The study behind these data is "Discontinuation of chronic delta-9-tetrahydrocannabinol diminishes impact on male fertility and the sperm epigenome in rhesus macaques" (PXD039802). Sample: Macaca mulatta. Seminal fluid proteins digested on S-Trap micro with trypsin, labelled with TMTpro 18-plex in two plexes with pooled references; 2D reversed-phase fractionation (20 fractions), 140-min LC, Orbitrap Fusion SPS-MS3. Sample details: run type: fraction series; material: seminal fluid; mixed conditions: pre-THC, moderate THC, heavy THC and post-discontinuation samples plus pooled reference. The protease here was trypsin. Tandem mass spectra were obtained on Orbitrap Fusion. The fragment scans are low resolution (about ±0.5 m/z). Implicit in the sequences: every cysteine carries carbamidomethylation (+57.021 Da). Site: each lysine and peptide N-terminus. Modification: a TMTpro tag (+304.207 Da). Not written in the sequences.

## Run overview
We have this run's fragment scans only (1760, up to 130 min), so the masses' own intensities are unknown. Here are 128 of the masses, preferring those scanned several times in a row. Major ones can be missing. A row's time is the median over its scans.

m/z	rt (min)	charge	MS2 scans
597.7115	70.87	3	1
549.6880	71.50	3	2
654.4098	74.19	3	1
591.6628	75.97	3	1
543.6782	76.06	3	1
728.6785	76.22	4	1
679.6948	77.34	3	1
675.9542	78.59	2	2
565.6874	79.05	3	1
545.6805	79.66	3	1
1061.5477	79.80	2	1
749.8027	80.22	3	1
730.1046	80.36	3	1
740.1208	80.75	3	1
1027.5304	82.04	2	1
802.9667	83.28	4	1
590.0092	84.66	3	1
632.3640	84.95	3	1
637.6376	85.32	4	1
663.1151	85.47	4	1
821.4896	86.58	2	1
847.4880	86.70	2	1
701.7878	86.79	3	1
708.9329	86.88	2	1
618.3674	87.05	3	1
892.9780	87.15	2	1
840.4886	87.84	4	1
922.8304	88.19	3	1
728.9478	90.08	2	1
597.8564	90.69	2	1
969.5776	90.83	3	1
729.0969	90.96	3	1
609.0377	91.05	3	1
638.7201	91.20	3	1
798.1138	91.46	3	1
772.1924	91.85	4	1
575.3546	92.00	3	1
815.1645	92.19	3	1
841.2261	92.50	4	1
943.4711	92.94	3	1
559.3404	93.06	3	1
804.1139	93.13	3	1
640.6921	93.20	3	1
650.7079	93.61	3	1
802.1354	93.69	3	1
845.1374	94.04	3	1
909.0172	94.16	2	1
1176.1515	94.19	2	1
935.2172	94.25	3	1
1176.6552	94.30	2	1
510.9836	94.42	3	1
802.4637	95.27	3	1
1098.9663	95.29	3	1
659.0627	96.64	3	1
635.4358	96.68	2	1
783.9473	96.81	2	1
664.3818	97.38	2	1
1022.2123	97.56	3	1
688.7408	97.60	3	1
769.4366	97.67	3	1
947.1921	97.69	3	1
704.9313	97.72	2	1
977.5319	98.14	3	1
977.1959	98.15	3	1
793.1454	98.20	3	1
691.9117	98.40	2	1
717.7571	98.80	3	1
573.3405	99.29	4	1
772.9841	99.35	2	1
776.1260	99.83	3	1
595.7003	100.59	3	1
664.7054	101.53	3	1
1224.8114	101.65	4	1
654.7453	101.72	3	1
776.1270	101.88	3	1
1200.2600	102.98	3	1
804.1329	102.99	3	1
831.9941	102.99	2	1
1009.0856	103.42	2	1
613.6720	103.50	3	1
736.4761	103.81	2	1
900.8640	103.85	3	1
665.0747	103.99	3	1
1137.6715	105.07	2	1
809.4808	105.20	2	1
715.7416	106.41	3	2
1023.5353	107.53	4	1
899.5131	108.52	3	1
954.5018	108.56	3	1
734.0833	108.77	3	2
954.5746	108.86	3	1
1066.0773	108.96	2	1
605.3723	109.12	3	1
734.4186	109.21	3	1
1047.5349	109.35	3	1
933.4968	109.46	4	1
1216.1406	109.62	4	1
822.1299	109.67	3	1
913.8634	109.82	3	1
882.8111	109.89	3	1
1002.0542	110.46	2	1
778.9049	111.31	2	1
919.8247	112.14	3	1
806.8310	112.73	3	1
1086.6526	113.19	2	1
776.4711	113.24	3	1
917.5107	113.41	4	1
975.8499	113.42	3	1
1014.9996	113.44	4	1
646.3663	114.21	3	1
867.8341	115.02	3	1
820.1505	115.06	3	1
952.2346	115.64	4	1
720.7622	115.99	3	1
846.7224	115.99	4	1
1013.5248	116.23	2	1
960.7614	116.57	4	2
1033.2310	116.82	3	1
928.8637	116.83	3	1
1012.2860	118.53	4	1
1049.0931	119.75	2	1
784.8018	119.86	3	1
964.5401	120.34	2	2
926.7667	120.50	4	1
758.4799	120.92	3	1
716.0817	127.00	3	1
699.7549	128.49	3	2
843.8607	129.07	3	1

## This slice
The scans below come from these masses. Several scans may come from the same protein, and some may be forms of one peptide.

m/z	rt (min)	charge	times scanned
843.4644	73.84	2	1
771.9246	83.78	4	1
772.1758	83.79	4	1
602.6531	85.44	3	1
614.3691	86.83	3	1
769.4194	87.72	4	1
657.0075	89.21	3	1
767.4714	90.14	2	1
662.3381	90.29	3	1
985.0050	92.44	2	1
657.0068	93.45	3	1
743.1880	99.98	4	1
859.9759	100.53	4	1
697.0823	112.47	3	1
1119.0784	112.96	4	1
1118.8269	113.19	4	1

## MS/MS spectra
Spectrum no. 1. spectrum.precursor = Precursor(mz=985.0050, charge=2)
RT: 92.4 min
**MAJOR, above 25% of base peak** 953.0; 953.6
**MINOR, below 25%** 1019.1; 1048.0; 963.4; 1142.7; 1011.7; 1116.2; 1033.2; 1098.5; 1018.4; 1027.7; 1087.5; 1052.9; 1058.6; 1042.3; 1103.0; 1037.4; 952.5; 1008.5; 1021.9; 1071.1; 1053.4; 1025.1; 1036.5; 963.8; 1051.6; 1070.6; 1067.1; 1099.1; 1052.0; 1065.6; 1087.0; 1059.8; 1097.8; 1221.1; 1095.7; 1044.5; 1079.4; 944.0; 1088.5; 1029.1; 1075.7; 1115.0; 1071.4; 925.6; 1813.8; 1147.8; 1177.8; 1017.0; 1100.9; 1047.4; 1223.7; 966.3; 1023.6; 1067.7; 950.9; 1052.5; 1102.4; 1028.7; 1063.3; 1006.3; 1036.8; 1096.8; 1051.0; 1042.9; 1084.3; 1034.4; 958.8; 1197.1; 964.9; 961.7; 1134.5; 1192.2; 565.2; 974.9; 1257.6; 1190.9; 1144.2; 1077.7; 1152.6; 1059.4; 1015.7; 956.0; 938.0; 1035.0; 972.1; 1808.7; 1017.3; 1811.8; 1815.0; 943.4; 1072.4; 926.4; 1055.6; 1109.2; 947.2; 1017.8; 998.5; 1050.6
Rank 1: FM(ox)LCAGSWMGGK (0.75) / FMLCAGSWM(ox)GGK (0.10)
Source protein: Prostate-specific antigen (KLK3, P33619)
Fragment matches, taking the likeliest candidate:
565.2  y3
1257.6  y9
943.4  b5
1087.5  b7
952.5  y6-NH3
1008.5  y7-H2O
1088.5  b7 iso1

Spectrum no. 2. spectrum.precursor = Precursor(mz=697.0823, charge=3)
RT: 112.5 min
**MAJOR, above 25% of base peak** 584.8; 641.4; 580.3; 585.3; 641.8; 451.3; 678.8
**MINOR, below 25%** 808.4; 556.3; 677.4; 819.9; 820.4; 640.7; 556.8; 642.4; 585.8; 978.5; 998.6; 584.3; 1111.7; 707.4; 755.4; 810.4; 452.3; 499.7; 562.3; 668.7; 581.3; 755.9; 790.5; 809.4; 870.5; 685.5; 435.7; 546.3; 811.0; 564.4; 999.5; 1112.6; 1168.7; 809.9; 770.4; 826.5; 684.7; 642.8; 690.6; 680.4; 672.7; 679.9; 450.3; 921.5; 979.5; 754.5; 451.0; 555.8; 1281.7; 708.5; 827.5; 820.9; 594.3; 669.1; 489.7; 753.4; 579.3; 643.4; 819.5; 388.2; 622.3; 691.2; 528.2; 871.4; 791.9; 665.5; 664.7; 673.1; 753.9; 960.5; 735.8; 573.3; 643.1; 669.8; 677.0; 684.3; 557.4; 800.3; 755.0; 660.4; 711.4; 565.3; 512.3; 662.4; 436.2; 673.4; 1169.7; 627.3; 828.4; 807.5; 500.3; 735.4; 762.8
Rank 1: AAFLYQIGLLDEK (0.99)
Source protein: Carboxypeptidase (CPVL, F6WTX1)
Fragment matches:
451.3  y1
580.3  y2
808.4  y4
921.5  y5
978.5  y6
546.3  y7++
594.3  b3
707.4  b4
870.5  b5
998.6  b6
499.7  b6++
1111.7  b7
556.3  b7++
1168.7  b8
584.8  b8++
1281.7  b9
641.4  b9++
755.4  b11++
819.9  b12++
562.3  y2-H2O
677.4  y3-H2O
790.5  y4-H2O
452.3  y1 iso1
581.3  y2 iso1
708.5  b4 iso1
809.4  y4 iso1
871.4  b5 iso1
979.5  y6 iso1
999.5  b6 iso1
1112.6  b7 iso1
1169.7  b8 iso1

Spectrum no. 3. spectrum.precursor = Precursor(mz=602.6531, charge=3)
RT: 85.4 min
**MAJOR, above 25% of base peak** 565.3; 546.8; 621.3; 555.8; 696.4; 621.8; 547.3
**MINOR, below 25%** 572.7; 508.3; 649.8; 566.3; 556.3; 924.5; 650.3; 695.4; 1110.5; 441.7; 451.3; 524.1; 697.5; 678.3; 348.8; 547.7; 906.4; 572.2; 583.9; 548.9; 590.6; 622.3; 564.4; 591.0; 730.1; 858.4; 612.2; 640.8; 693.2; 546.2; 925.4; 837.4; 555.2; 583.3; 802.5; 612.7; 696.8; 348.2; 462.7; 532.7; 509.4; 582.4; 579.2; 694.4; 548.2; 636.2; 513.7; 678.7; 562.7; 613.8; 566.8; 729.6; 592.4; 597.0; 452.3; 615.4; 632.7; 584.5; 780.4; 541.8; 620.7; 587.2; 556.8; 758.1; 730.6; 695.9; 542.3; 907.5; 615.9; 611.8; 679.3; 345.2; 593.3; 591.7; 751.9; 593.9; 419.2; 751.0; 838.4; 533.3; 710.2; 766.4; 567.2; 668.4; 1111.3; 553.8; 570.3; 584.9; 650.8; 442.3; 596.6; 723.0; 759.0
Rank 1: MLCAGSWMGGK (0.99)
Source protein: Prostate-specific antigen (KLK3, P33619)
Fragment matches:
451.3  y1
508.3  y2
565.3  y3
696.4  y4
441.7  y5++
780.4  b4
837.4  b5
924.5  b6
1110.5  b7
555.8  b7++
621.3  b8++
649.8  b9++
546.8  b7-H2O++
452.3  y1 iso1
509.4  y2 iso1
566.3  y3 iso1
838.4  b5 iso1
925.4  b6 iso1

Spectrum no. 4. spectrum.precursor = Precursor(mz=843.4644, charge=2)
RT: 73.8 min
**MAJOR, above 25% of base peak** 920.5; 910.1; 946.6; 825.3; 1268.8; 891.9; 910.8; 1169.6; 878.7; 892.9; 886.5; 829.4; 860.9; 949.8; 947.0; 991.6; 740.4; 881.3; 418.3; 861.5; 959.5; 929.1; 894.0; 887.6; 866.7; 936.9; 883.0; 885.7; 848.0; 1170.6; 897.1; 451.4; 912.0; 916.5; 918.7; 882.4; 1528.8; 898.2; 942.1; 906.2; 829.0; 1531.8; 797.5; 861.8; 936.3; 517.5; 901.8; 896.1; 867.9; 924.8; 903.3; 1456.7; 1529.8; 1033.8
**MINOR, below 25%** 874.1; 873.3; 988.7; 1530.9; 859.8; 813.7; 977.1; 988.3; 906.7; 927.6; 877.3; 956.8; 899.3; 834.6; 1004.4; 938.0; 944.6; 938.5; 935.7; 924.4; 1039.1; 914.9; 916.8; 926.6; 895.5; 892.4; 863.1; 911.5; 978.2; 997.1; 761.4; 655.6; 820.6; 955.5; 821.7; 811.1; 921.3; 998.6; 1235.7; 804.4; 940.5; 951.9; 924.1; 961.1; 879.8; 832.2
Rank 1: IVGGWECEK (0.85)
Source protein: Prostate-specific antigen (KLK3, P33619)
Fragment matches:
451.4  y1
740.4  y3
1169.6  y7
1268.8  y8
418.3  b1
517.5  b2
946.6  b6
1235.7  b8
834.6  precursor-H2O++
1170.6  y7 iso1

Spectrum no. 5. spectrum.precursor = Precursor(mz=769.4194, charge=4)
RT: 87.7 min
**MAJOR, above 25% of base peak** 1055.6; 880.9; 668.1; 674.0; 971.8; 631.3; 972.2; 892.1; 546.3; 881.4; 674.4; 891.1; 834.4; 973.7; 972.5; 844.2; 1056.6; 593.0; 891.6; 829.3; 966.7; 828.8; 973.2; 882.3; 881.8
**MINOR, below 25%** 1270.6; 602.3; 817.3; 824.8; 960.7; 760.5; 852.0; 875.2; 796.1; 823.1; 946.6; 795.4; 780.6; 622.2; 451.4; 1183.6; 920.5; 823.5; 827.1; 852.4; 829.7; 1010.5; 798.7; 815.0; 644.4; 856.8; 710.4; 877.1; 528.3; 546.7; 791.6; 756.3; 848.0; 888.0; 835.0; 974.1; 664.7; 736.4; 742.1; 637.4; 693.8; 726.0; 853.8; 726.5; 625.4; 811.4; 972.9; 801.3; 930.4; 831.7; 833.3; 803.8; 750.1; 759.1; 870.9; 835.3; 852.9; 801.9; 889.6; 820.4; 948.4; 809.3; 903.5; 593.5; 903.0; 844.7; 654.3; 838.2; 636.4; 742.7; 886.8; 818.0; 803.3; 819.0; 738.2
Rank 1: IVGGWECEKHSQPWQVLVASR (0.98)
Source protein: Prostate-specific antigen (KLK3, P33619)
Fragment matches:
644.4  y6
1055.6  y9
1183.6  y10
1270.6  y11
920.5  y13++
631.3  b4
903.0  b10++
1010.5  b12++
674.4  b12+++
844.2  b16+++
546.3  a3
834.4  b9++ or y18+++
946.6  b6 or b11++
1056.6  y9 iso1

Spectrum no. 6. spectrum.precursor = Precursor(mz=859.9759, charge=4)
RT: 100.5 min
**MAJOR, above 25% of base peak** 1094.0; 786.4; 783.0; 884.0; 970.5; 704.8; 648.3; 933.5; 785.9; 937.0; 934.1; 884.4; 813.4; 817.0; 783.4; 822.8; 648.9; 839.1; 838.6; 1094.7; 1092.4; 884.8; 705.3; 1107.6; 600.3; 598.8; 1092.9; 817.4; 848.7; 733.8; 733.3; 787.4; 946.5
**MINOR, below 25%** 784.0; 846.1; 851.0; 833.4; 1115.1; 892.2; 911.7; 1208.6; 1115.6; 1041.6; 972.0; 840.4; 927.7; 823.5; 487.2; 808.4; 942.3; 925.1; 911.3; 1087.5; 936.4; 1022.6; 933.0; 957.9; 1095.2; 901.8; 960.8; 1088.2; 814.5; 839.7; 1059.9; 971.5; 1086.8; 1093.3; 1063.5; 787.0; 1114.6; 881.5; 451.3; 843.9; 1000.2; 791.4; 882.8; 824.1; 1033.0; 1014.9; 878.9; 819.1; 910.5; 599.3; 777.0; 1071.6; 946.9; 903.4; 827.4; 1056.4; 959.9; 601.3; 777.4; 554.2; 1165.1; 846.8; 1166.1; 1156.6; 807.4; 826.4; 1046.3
Rank 1: KLGCEVLGVSVDSQFTHLAWINTPR isolated at M+1 (0.45) / KLGCEVLGVSVDSQ(deam)FTHLAWINTPR (0.30)
Source protein: Peroxiredoxin-2 (PRDX2, G7NLB5), if the peptide is right
Fragment matches, taking the likeliest candidate:
487.2  y4
600.3  y5
786.4  y6
970.5  y8
1107.6  y9
1208.6  y10
785.9  y13++
936.4  y16++
598.8  b5++
648.3  b6++
704.8  b7++
783.0  b9++
933.5  b12++
1114.6  b15++
1165.1  b16++
601.3  y5 iso1
971.5  y8 iso1

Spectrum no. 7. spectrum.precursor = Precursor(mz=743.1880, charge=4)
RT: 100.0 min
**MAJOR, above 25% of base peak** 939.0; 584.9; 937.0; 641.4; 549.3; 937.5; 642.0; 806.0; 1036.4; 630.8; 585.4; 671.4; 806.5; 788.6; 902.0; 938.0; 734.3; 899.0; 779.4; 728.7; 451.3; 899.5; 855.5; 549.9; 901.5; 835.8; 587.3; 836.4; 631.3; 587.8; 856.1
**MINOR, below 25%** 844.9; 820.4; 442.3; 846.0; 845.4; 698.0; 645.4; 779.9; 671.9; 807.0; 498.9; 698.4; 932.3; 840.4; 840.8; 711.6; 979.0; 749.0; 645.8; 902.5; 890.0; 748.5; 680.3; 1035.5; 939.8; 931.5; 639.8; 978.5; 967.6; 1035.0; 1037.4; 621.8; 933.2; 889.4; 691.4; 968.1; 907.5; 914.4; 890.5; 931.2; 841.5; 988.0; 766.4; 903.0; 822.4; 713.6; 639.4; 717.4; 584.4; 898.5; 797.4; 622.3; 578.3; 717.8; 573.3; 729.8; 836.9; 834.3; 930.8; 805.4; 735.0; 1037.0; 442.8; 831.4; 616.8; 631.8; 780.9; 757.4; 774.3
Rank 1: ICIESEHSVDTLLATLKK (0.99)
Source protein: Copper transport protein ATOX1 (ATOX1, H9Z3B8)
Fragment matches:
451.3  y1
806.0  y9++
855.5  y10++
899.0  y11++
967.6  y12++
578.3  b2
691.4  b3
820.4  b4
907.5  b5
1036.4  b6
587.3  b7++
680.3  b9++
788.6  b11++
844.9  b12++
902.0  b13++
937.0  b14++

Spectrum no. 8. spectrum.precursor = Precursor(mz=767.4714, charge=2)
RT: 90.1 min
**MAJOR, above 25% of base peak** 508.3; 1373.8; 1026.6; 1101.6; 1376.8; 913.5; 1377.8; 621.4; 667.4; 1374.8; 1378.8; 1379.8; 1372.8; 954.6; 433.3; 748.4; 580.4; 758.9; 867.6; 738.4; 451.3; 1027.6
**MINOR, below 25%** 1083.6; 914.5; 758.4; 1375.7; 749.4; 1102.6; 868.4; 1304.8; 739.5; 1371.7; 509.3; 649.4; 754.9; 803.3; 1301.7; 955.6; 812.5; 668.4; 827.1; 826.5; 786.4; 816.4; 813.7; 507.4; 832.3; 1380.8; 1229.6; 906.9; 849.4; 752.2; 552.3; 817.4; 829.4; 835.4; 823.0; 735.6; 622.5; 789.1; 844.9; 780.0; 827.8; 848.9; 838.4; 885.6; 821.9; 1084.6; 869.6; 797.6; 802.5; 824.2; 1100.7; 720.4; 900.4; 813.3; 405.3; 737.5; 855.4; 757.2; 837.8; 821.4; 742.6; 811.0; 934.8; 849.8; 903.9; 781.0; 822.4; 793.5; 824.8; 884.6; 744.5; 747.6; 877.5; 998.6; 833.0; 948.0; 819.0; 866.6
Rank 1: QFSVFLGK (0.98)
Source protein: glutathione transferase (GSTM3, A0A5F8ATQ8)
Fragment matches:
451.3  y1
508.3  y2
621.4  y3
867.6  y5
954.6  y6
1101.6  y7
433.3  b1
580.4  b2
667.4  b3
913.5  b5
1026.6  b6
1083.6  b7
649.4  b3-H2O
748.4  b4-H2O
405.3  a1
552.3  a2
738.4  a4
998.6  a6
758.9  precursor-H2O++
509.3  y2 iso1
622.5  y3 iso1
668.4  b3 iso1
868.4  y5 iso1
914.5  b5 iso1
955.6  y6 iso1
1027.6  b6 iso1
1102.6  y7 iso1

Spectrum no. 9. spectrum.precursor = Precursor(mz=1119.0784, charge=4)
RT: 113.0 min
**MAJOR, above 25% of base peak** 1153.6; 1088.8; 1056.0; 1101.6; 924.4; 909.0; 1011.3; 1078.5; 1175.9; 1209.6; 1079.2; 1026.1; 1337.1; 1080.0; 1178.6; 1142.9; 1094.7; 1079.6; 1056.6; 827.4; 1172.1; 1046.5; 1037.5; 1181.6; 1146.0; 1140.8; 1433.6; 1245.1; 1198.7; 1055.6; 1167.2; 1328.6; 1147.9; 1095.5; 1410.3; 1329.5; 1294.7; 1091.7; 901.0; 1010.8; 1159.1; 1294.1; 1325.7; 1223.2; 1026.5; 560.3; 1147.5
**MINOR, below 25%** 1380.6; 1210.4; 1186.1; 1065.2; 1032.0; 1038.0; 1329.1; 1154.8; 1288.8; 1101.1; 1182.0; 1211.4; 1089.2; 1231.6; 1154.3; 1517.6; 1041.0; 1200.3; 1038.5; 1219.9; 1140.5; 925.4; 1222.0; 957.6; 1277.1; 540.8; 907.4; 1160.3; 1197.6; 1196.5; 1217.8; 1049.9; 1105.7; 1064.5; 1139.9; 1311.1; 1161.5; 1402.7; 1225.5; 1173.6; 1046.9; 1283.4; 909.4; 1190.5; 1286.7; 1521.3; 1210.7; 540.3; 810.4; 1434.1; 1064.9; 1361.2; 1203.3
Rank 1: AALPSHVVTMLDNFPTNLHPM(ox)SQLSAAVTALNSESNFAR isolated at M+1 (0.80)
Source protein: Citrate synthase (CS, F7HGU4), if the peptide is right
Fragment matches:
810.4  y7
924.4  y8
1037.5  y9
1209.6  y11
1337.1  y25++
1410.3  y26++
560.3  b3
540.3  b8++
827.4  b13++
901.0  b14++
1088.8  b28+++
1146.0  b30+++
907.4  y8-NH3
1055.6  y20++ or b27+++
925.4  y8 iso1

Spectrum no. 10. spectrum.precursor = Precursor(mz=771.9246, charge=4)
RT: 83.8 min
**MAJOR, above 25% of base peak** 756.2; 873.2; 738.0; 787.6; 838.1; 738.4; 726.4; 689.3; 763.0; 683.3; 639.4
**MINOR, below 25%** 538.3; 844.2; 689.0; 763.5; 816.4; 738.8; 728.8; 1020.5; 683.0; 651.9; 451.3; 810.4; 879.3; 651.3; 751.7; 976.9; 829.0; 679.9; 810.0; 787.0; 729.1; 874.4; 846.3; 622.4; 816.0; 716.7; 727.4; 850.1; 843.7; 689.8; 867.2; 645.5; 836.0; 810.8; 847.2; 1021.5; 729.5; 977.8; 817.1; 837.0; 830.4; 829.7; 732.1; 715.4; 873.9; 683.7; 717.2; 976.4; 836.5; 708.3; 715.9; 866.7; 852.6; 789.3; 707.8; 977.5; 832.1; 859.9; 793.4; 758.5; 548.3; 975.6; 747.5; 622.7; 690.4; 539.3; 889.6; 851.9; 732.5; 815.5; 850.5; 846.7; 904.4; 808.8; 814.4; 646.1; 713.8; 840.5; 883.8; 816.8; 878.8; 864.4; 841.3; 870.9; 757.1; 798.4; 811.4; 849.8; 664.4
Rank 1: LKGEMM(ox)DLQHGSLFFSTSK (0.50) / LKGEM(ox)MDLQHGSLFFSTSK (0.45)
Source protein: L-lactate dehydrogenase (LDHC, F6R1L3)
Fragment matches, taking the likeliest candidate:
451.3  y1
538.3  y2
639.4  y3
726.4  y4
1020.5  y6
836.0  b9++
738.0  b14+++
889.6  b3-H2O
622.4  y3-NH3 or b11+++
539.3  y2 iso1
727.4  y4 iso1
1021.5  y6 iso1

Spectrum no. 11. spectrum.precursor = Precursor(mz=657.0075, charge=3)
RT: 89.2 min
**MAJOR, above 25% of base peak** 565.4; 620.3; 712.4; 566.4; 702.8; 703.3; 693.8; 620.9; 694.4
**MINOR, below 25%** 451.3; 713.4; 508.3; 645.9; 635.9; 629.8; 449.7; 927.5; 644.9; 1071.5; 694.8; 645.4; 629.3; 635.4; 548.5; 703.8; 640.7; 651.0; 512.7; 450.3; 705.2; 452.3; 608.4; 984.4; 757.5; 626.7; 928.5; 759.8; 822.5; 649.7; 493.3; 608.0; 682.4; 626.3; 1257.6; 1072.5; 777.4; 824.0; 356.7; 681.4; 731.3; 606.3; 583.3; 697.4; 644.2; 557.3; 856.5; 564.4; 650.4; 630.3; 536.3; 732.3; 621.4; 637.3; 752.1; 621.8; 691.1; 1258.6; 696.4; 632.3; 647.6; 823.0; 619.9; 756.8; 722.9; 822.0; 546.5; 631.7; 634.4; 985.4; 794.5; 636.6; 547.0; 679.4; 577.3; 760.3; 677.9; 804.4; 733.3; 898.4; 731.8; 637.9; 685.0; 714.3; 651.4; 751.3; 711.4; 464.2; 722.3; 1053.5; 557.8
Relative to scan 3, this peptide measures about 163.06 Da heavier. Shared peaks include that scan's y1, y2 and y3. Shifted by that mass, divided by the ion's charge: that scan's b8++ to 702.8 (b9++ here), b9++ to 731.3 (b10++ here).
Rank 1: FMLCAGSWM(ox)GGK (0.99)
Source protein: Prostate-specific antigen (KLK3, P33619)
Fragment matches:
451.3  y1
508.3  y2
565.4  y3
712.4  y4
356.7  y4++
898.4  y5
449.7  y5++
557.3  y8++
637.3  y9++
693.8  y10++
583.3  b2
696.4  b3
856.5  b4
927.5  b5
984.4  b6
1071.5  b7
536.3  b7++
1257.6  b8
629.3  b8++
702.8  b9++
731.3  b10++
1053.5  b7-H2O
620.3  b8-H2O++
759.8  b11++ or y11++
651.0  precursor-H2O+++
566.4  y3 iso1
713.4  y4 iso1
928.5  b5 iso1
1072.5  b7 iso1
1258.6  b8 iso1

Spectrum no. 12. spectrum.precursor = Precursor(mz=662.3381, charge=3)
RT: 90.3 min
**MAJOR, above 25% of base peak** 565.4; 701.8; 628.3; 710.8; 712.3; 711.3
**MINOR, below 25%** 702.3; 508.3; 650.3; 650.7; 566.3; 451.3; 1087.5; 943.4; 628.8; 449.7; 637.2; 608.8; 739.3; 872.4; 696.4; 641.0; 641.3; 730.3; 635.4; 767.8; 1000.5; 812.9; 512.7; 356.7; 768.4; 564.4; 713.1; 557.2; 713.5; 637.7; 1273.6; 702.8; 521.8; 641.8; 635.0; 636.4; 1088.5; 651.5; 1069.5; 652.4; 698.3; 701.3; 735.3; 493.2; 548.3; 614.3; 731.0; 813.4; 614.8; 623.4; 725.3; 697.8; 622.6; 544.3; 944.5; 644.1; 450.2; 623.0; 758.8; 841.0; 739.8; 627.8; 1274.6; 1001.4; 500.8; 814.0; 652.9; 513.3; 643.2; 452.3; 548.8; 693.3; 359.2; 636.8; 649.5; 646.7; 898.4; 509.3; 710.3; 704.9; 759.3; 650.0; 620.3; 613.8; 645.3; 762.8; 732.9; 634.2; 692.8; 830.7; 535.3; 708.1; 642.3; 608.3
Relative to scan 11, this peptide measures about 15.99 Da heavier. Recurring here: that scan's y1, y2, y3, y5, y5++ and y8++. Moved by the same mass, divided by the ion's charge: that scan's b4 to 872.4, b5 to 943.4, b6 to 1000.5, b7 to 1087.5, b9++ to 710.8.
Rank 1: FM(ox)LCAGSWM(ox)GGK (0.98)
Source protein: Prostate-specific antigen (KLK3, P33619)
Fragment matches:
451.3  y1
508.3  y2
565.4  y3
898.4  y5
449.7  y5++
493.2  y6++
521.8  y7++
557.2  y8++
872.4  b4
943.4  b5
1000.5  b6
1087.5  b7
710.8  b9++
739.3  b10++
512.7  y7-H2O++
1069.5  b7-H2O
701.8  b9-H2O++
730.3  b10-H2O++
628.3  b8-H2O++ or y9-H2O++
637.2  y9++ or b8++
712.3  y4 or b3
767.8  b11++ or y11++
509.3  y2 iso1
566.3  y3 iso1
944.5  b5 iso1
1001.4  b6 iso1
1088.5  b7 iso1

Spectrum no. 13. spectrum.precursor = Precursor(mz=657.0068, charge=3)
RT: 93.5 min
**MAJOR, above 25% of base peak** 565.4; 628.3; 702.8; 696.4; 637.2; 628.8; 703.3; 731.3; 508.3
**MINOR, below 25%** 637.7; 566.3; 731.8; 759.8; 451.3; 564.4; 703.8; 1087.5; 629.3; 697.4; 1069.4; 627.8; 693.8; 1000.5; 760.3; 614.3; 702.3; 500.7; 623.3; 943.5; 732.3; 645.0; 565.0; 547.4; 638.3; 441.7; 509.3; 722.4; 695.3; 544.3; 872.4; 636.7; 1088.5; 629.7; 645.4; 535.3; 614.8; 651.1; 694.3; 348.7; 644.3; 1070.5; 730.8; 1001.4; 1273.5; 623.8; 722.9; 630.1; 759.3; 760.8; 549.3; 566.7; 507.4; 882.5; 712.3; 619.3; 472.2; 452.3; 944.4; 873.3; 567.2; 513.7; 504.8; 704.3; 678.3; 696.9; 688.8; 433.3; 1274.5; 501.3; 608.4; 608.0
The same precursor as scan 11, but 4 min later. A modification may sit on another residue here, which would move the fragments between the two sites. Shared peaks include scan 11's b9++, b10++, y1, y2 and y3.
Rank 1: FM(ox)LCAGSWMGGK (0.99)
Source protein: Prostate-specific antigen (KLK3, P33619)
Fragment matches:
451.3  y1
508.3  y2
565.4  y3
696.4  y4
348.7  y4++
441.7  y5++
872.4  b4
943.5  b5
1000.5  b6
500.7  b6++
1087.5  b7
544.3  b7++
1273.5  b8
637.2  b8++
702.8  b9++
731.3  b10++
547.4  y3-H2O
535.3  b7-H2O++
628.3  b8-H2O++
693.8  b9-H2O++
722.4  b10-H2O++
759.8  b11++ or y11++
509.3  y2 iso1
566.3  y3 iso1
873.3  b4 iso1
944.4  b5 iso1
1001.4  b6 iso1
1088.5  b7 iso1
1274.5  b8 iso1

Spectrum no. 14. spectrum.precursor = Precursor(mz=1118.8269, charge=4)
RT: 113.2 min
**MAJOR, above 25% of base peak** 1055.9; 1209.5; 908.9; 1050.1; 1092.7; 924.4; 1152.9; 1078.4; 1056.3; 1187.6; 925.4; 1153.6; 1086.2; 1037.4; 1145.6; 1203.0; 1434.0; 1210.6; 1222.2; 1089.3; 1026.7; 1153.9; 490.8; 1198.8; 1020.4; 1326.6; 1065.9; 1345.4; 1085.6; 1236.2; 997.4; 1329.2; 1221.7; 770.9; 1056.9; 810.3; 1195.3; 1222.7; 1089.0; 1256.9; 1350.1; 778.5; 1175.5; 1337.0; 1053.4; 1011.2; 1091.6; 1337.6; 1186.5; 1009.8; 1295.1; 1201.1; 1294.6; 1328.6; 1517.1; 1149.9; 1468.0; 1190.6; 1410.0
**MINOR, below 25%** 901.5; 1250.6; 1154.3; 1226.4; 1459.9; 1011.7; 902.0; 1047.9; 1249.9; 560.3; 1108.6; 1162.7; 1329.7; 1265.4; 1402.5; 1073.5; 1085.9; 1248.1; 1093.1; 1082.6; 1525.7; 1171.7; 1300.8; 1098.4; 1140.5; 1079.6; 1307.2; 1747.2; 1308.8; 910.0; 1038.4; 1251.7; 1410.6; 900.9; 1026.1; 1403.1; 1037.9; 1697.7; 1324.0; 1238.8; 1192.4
Rank 1: AALPSHVVTM(ox)LDNFPTNLHPMSQLSAAVTALNSESNFAR (0.80) / AALPSHVVTMLDNFPTNLHPM(ox)SQLSAAVTALNSESNFAR (0.15)
Source protein: Citrate synthase (CS, F7HGU4)
Fragment matches, taking the likeliest candidate:
810.3  y7
924.4  y8
1037.4  y9
1108.6  y10
1209.5  y11
1308.8  y12
1047.9  y20++
1328.6  y25++
1517.1  y28++
1011.7  y28+++
1098.4  y30+++
1697.7  y31++
1747.2  y32++
560.3  b3
490.8  b7++
778.5  b12++
908.9  b14++
1190.6  b19++
1238.8  b20++
1221.7  b32+++
1162.7  b9-H2O
1295.1  b21-H2O++
1402.5  y26++ or b23-H2O++
1210.6  y11 iso1

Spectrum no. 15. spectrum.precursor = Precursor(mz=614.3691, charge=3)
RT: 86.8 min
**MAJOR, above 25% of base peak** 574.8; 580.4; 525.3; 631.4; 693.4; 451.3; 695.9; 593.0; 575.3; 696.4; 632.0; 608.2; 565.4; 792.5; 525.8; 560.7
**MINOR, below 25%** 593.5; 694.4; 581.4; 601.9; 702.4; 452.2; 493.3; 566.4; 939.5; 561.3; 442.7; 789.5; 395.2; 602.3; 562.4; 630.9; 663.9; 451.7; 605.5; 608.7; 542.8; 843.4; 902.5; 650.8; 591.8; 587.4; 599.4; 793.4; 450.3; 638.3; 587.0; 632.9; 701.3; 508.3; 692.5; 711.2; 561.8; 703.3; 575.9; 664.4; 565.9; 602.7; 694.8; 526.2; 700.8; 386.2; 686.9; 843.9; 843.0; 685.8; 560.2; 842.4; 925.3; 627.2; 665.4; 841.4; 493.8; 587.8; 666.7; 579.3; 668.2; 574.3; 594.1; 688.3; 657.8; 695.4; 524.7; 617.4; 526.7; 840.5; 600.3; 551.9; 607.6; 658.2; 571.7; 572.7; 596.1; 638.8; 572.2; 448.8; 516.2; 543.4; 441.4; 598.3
Rank 1: LFHSLM(ox)VLEK (0.98)
Source protein: Alpha-mannosidase (MAN2A1, H9EVC7)
Fragment matches:
451.3  y1
580.4  y2
693.4  y3
792.5  y4
939.5  y5
565.4  b2
702.4  b3
789.5  b4
395.2  b4++
902.5  b5
451.7  b5++
525.3  b6++
574.8  b7++
631.4  b8++
695.9  b9++
442.7  b5-H2O++
608.7  precursor-H2O+++
581.4  y2 iso1
694.4  y3 iso1
703.3  b3 iso1
793.4  y4 iso1

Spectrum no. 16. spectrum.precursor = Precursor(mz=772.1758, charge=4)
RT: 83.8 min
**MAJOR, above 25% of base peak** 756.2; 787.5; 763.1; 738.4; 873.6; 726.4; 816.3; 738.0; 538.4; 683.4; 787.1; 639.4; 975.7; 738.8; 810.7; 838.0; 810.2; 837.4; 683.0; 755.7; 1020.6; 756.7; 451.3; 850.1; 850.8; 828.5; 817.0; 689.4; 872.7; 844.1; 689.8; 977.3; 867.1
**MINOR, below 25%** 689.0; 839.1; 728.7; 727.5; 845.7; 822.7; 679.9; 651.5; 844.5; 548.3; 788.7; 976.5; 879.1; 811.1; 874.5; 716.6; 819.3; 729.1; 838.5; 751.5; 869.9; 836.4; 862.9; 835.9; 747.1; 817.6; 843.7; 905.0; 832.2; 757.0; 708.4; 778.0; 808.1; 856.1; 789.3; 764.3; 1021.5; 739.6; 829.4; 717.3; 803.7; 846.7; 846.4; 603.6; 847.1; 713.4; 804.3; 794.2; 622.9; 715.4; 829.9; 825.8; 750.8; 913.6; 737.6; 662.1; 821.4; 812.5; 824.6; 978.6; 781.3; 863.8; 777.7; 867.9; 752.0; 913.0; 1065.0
Rank 1: LKGEMM(ox)DLQHGSLFFSTSK isolated at M+1 (0.55) / LKGEM(ox)MDLQHGSLFFSTSK isolated at M+1 (0.45)
Source protein: L-lactate dehydrogenase (LDHC, F6R1L3)
Fragment matches, taking the likeliest candidate:
451.3  y1
538.4  y2
639.4  y3
726.4  y4
873.6  y5
1020.6  y6
828.5  y12++
835.9  b9++
738.4  b14+++
816.3  b16+++
727.5  y4 iso1
874.5  y5 iso1
1021.5  y6 iso1

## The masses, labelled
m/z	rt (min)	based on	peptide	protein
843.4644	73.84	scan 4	IVGGWECEK	KLK3
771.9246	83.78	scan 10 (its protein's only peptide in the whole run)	LKGEMM(ox)DLQHGSLFFSTSK (site uncertain)	LDHC (rests on one peptide)
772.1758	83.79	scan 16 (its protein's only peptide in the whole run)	LKGEMM(ox)DLQHGSLFFSTSK isolated at M+1 (site uncertain)	LDHC (rests on one peptide)
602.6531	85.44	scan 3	MLCAGSWMGGK	KLK3
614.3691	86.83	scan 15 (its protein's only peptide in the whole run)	LFHSLM(ox)VLEK	MAN2A1 (rests on one peptide)
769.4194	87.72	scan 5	IVGGWECEKHSQPWQVLVASR	KLK3
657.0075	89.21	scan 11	FMLCAGSWM(ox)GGK	KLK3
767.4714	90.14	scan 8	QFSVFLGK	GSTM3
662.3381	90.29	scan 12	FM(ox)LCAGSWM(ox)GGK	KLK3
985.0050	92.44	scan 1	FM(ox)LCAGSWMGGK (site uncertain)	KLK3
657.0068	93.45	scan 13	FM(ox)LCAGSWMGGK	KLK3
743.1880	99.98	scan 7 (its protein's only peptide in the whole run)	ICIESEHSVDTLLATLKK	ATOX1 (rests on one peptide)
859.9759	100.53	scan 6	KLGCEVLGVSVDSQFTHLAWINTPR isolated at M+1 (only a guess)	PRDX2, if the peptide is right
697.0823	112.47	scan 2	AAFLYQIGLLDEK	CPVL
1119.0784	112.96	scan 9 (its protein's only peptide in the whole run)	AALPSHVVTMLDNFPTNLHPM(ox)SQLSAAVTALNSESNFAR isolated at M+1 (uncertain)	Citrate synthase (F7HGU4), if the peptide is right (rests on one peptide)
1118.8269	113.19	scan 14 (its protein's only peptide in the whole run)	AALPSHVVTM(ox)LDNFPTNLHPMSQLSAAVTALNSESNFAR (site uncertain)	Citrate synthase (F7HGU4) (rests on one peptide)

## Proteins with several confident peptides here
- Scans 1, 3, 4, 5, 11, 12 and 13: 4 peptides of Prostate-specific antigen (KLK3, P33619). These scans cover residues 25-45 and 195-206 of its 261 residues.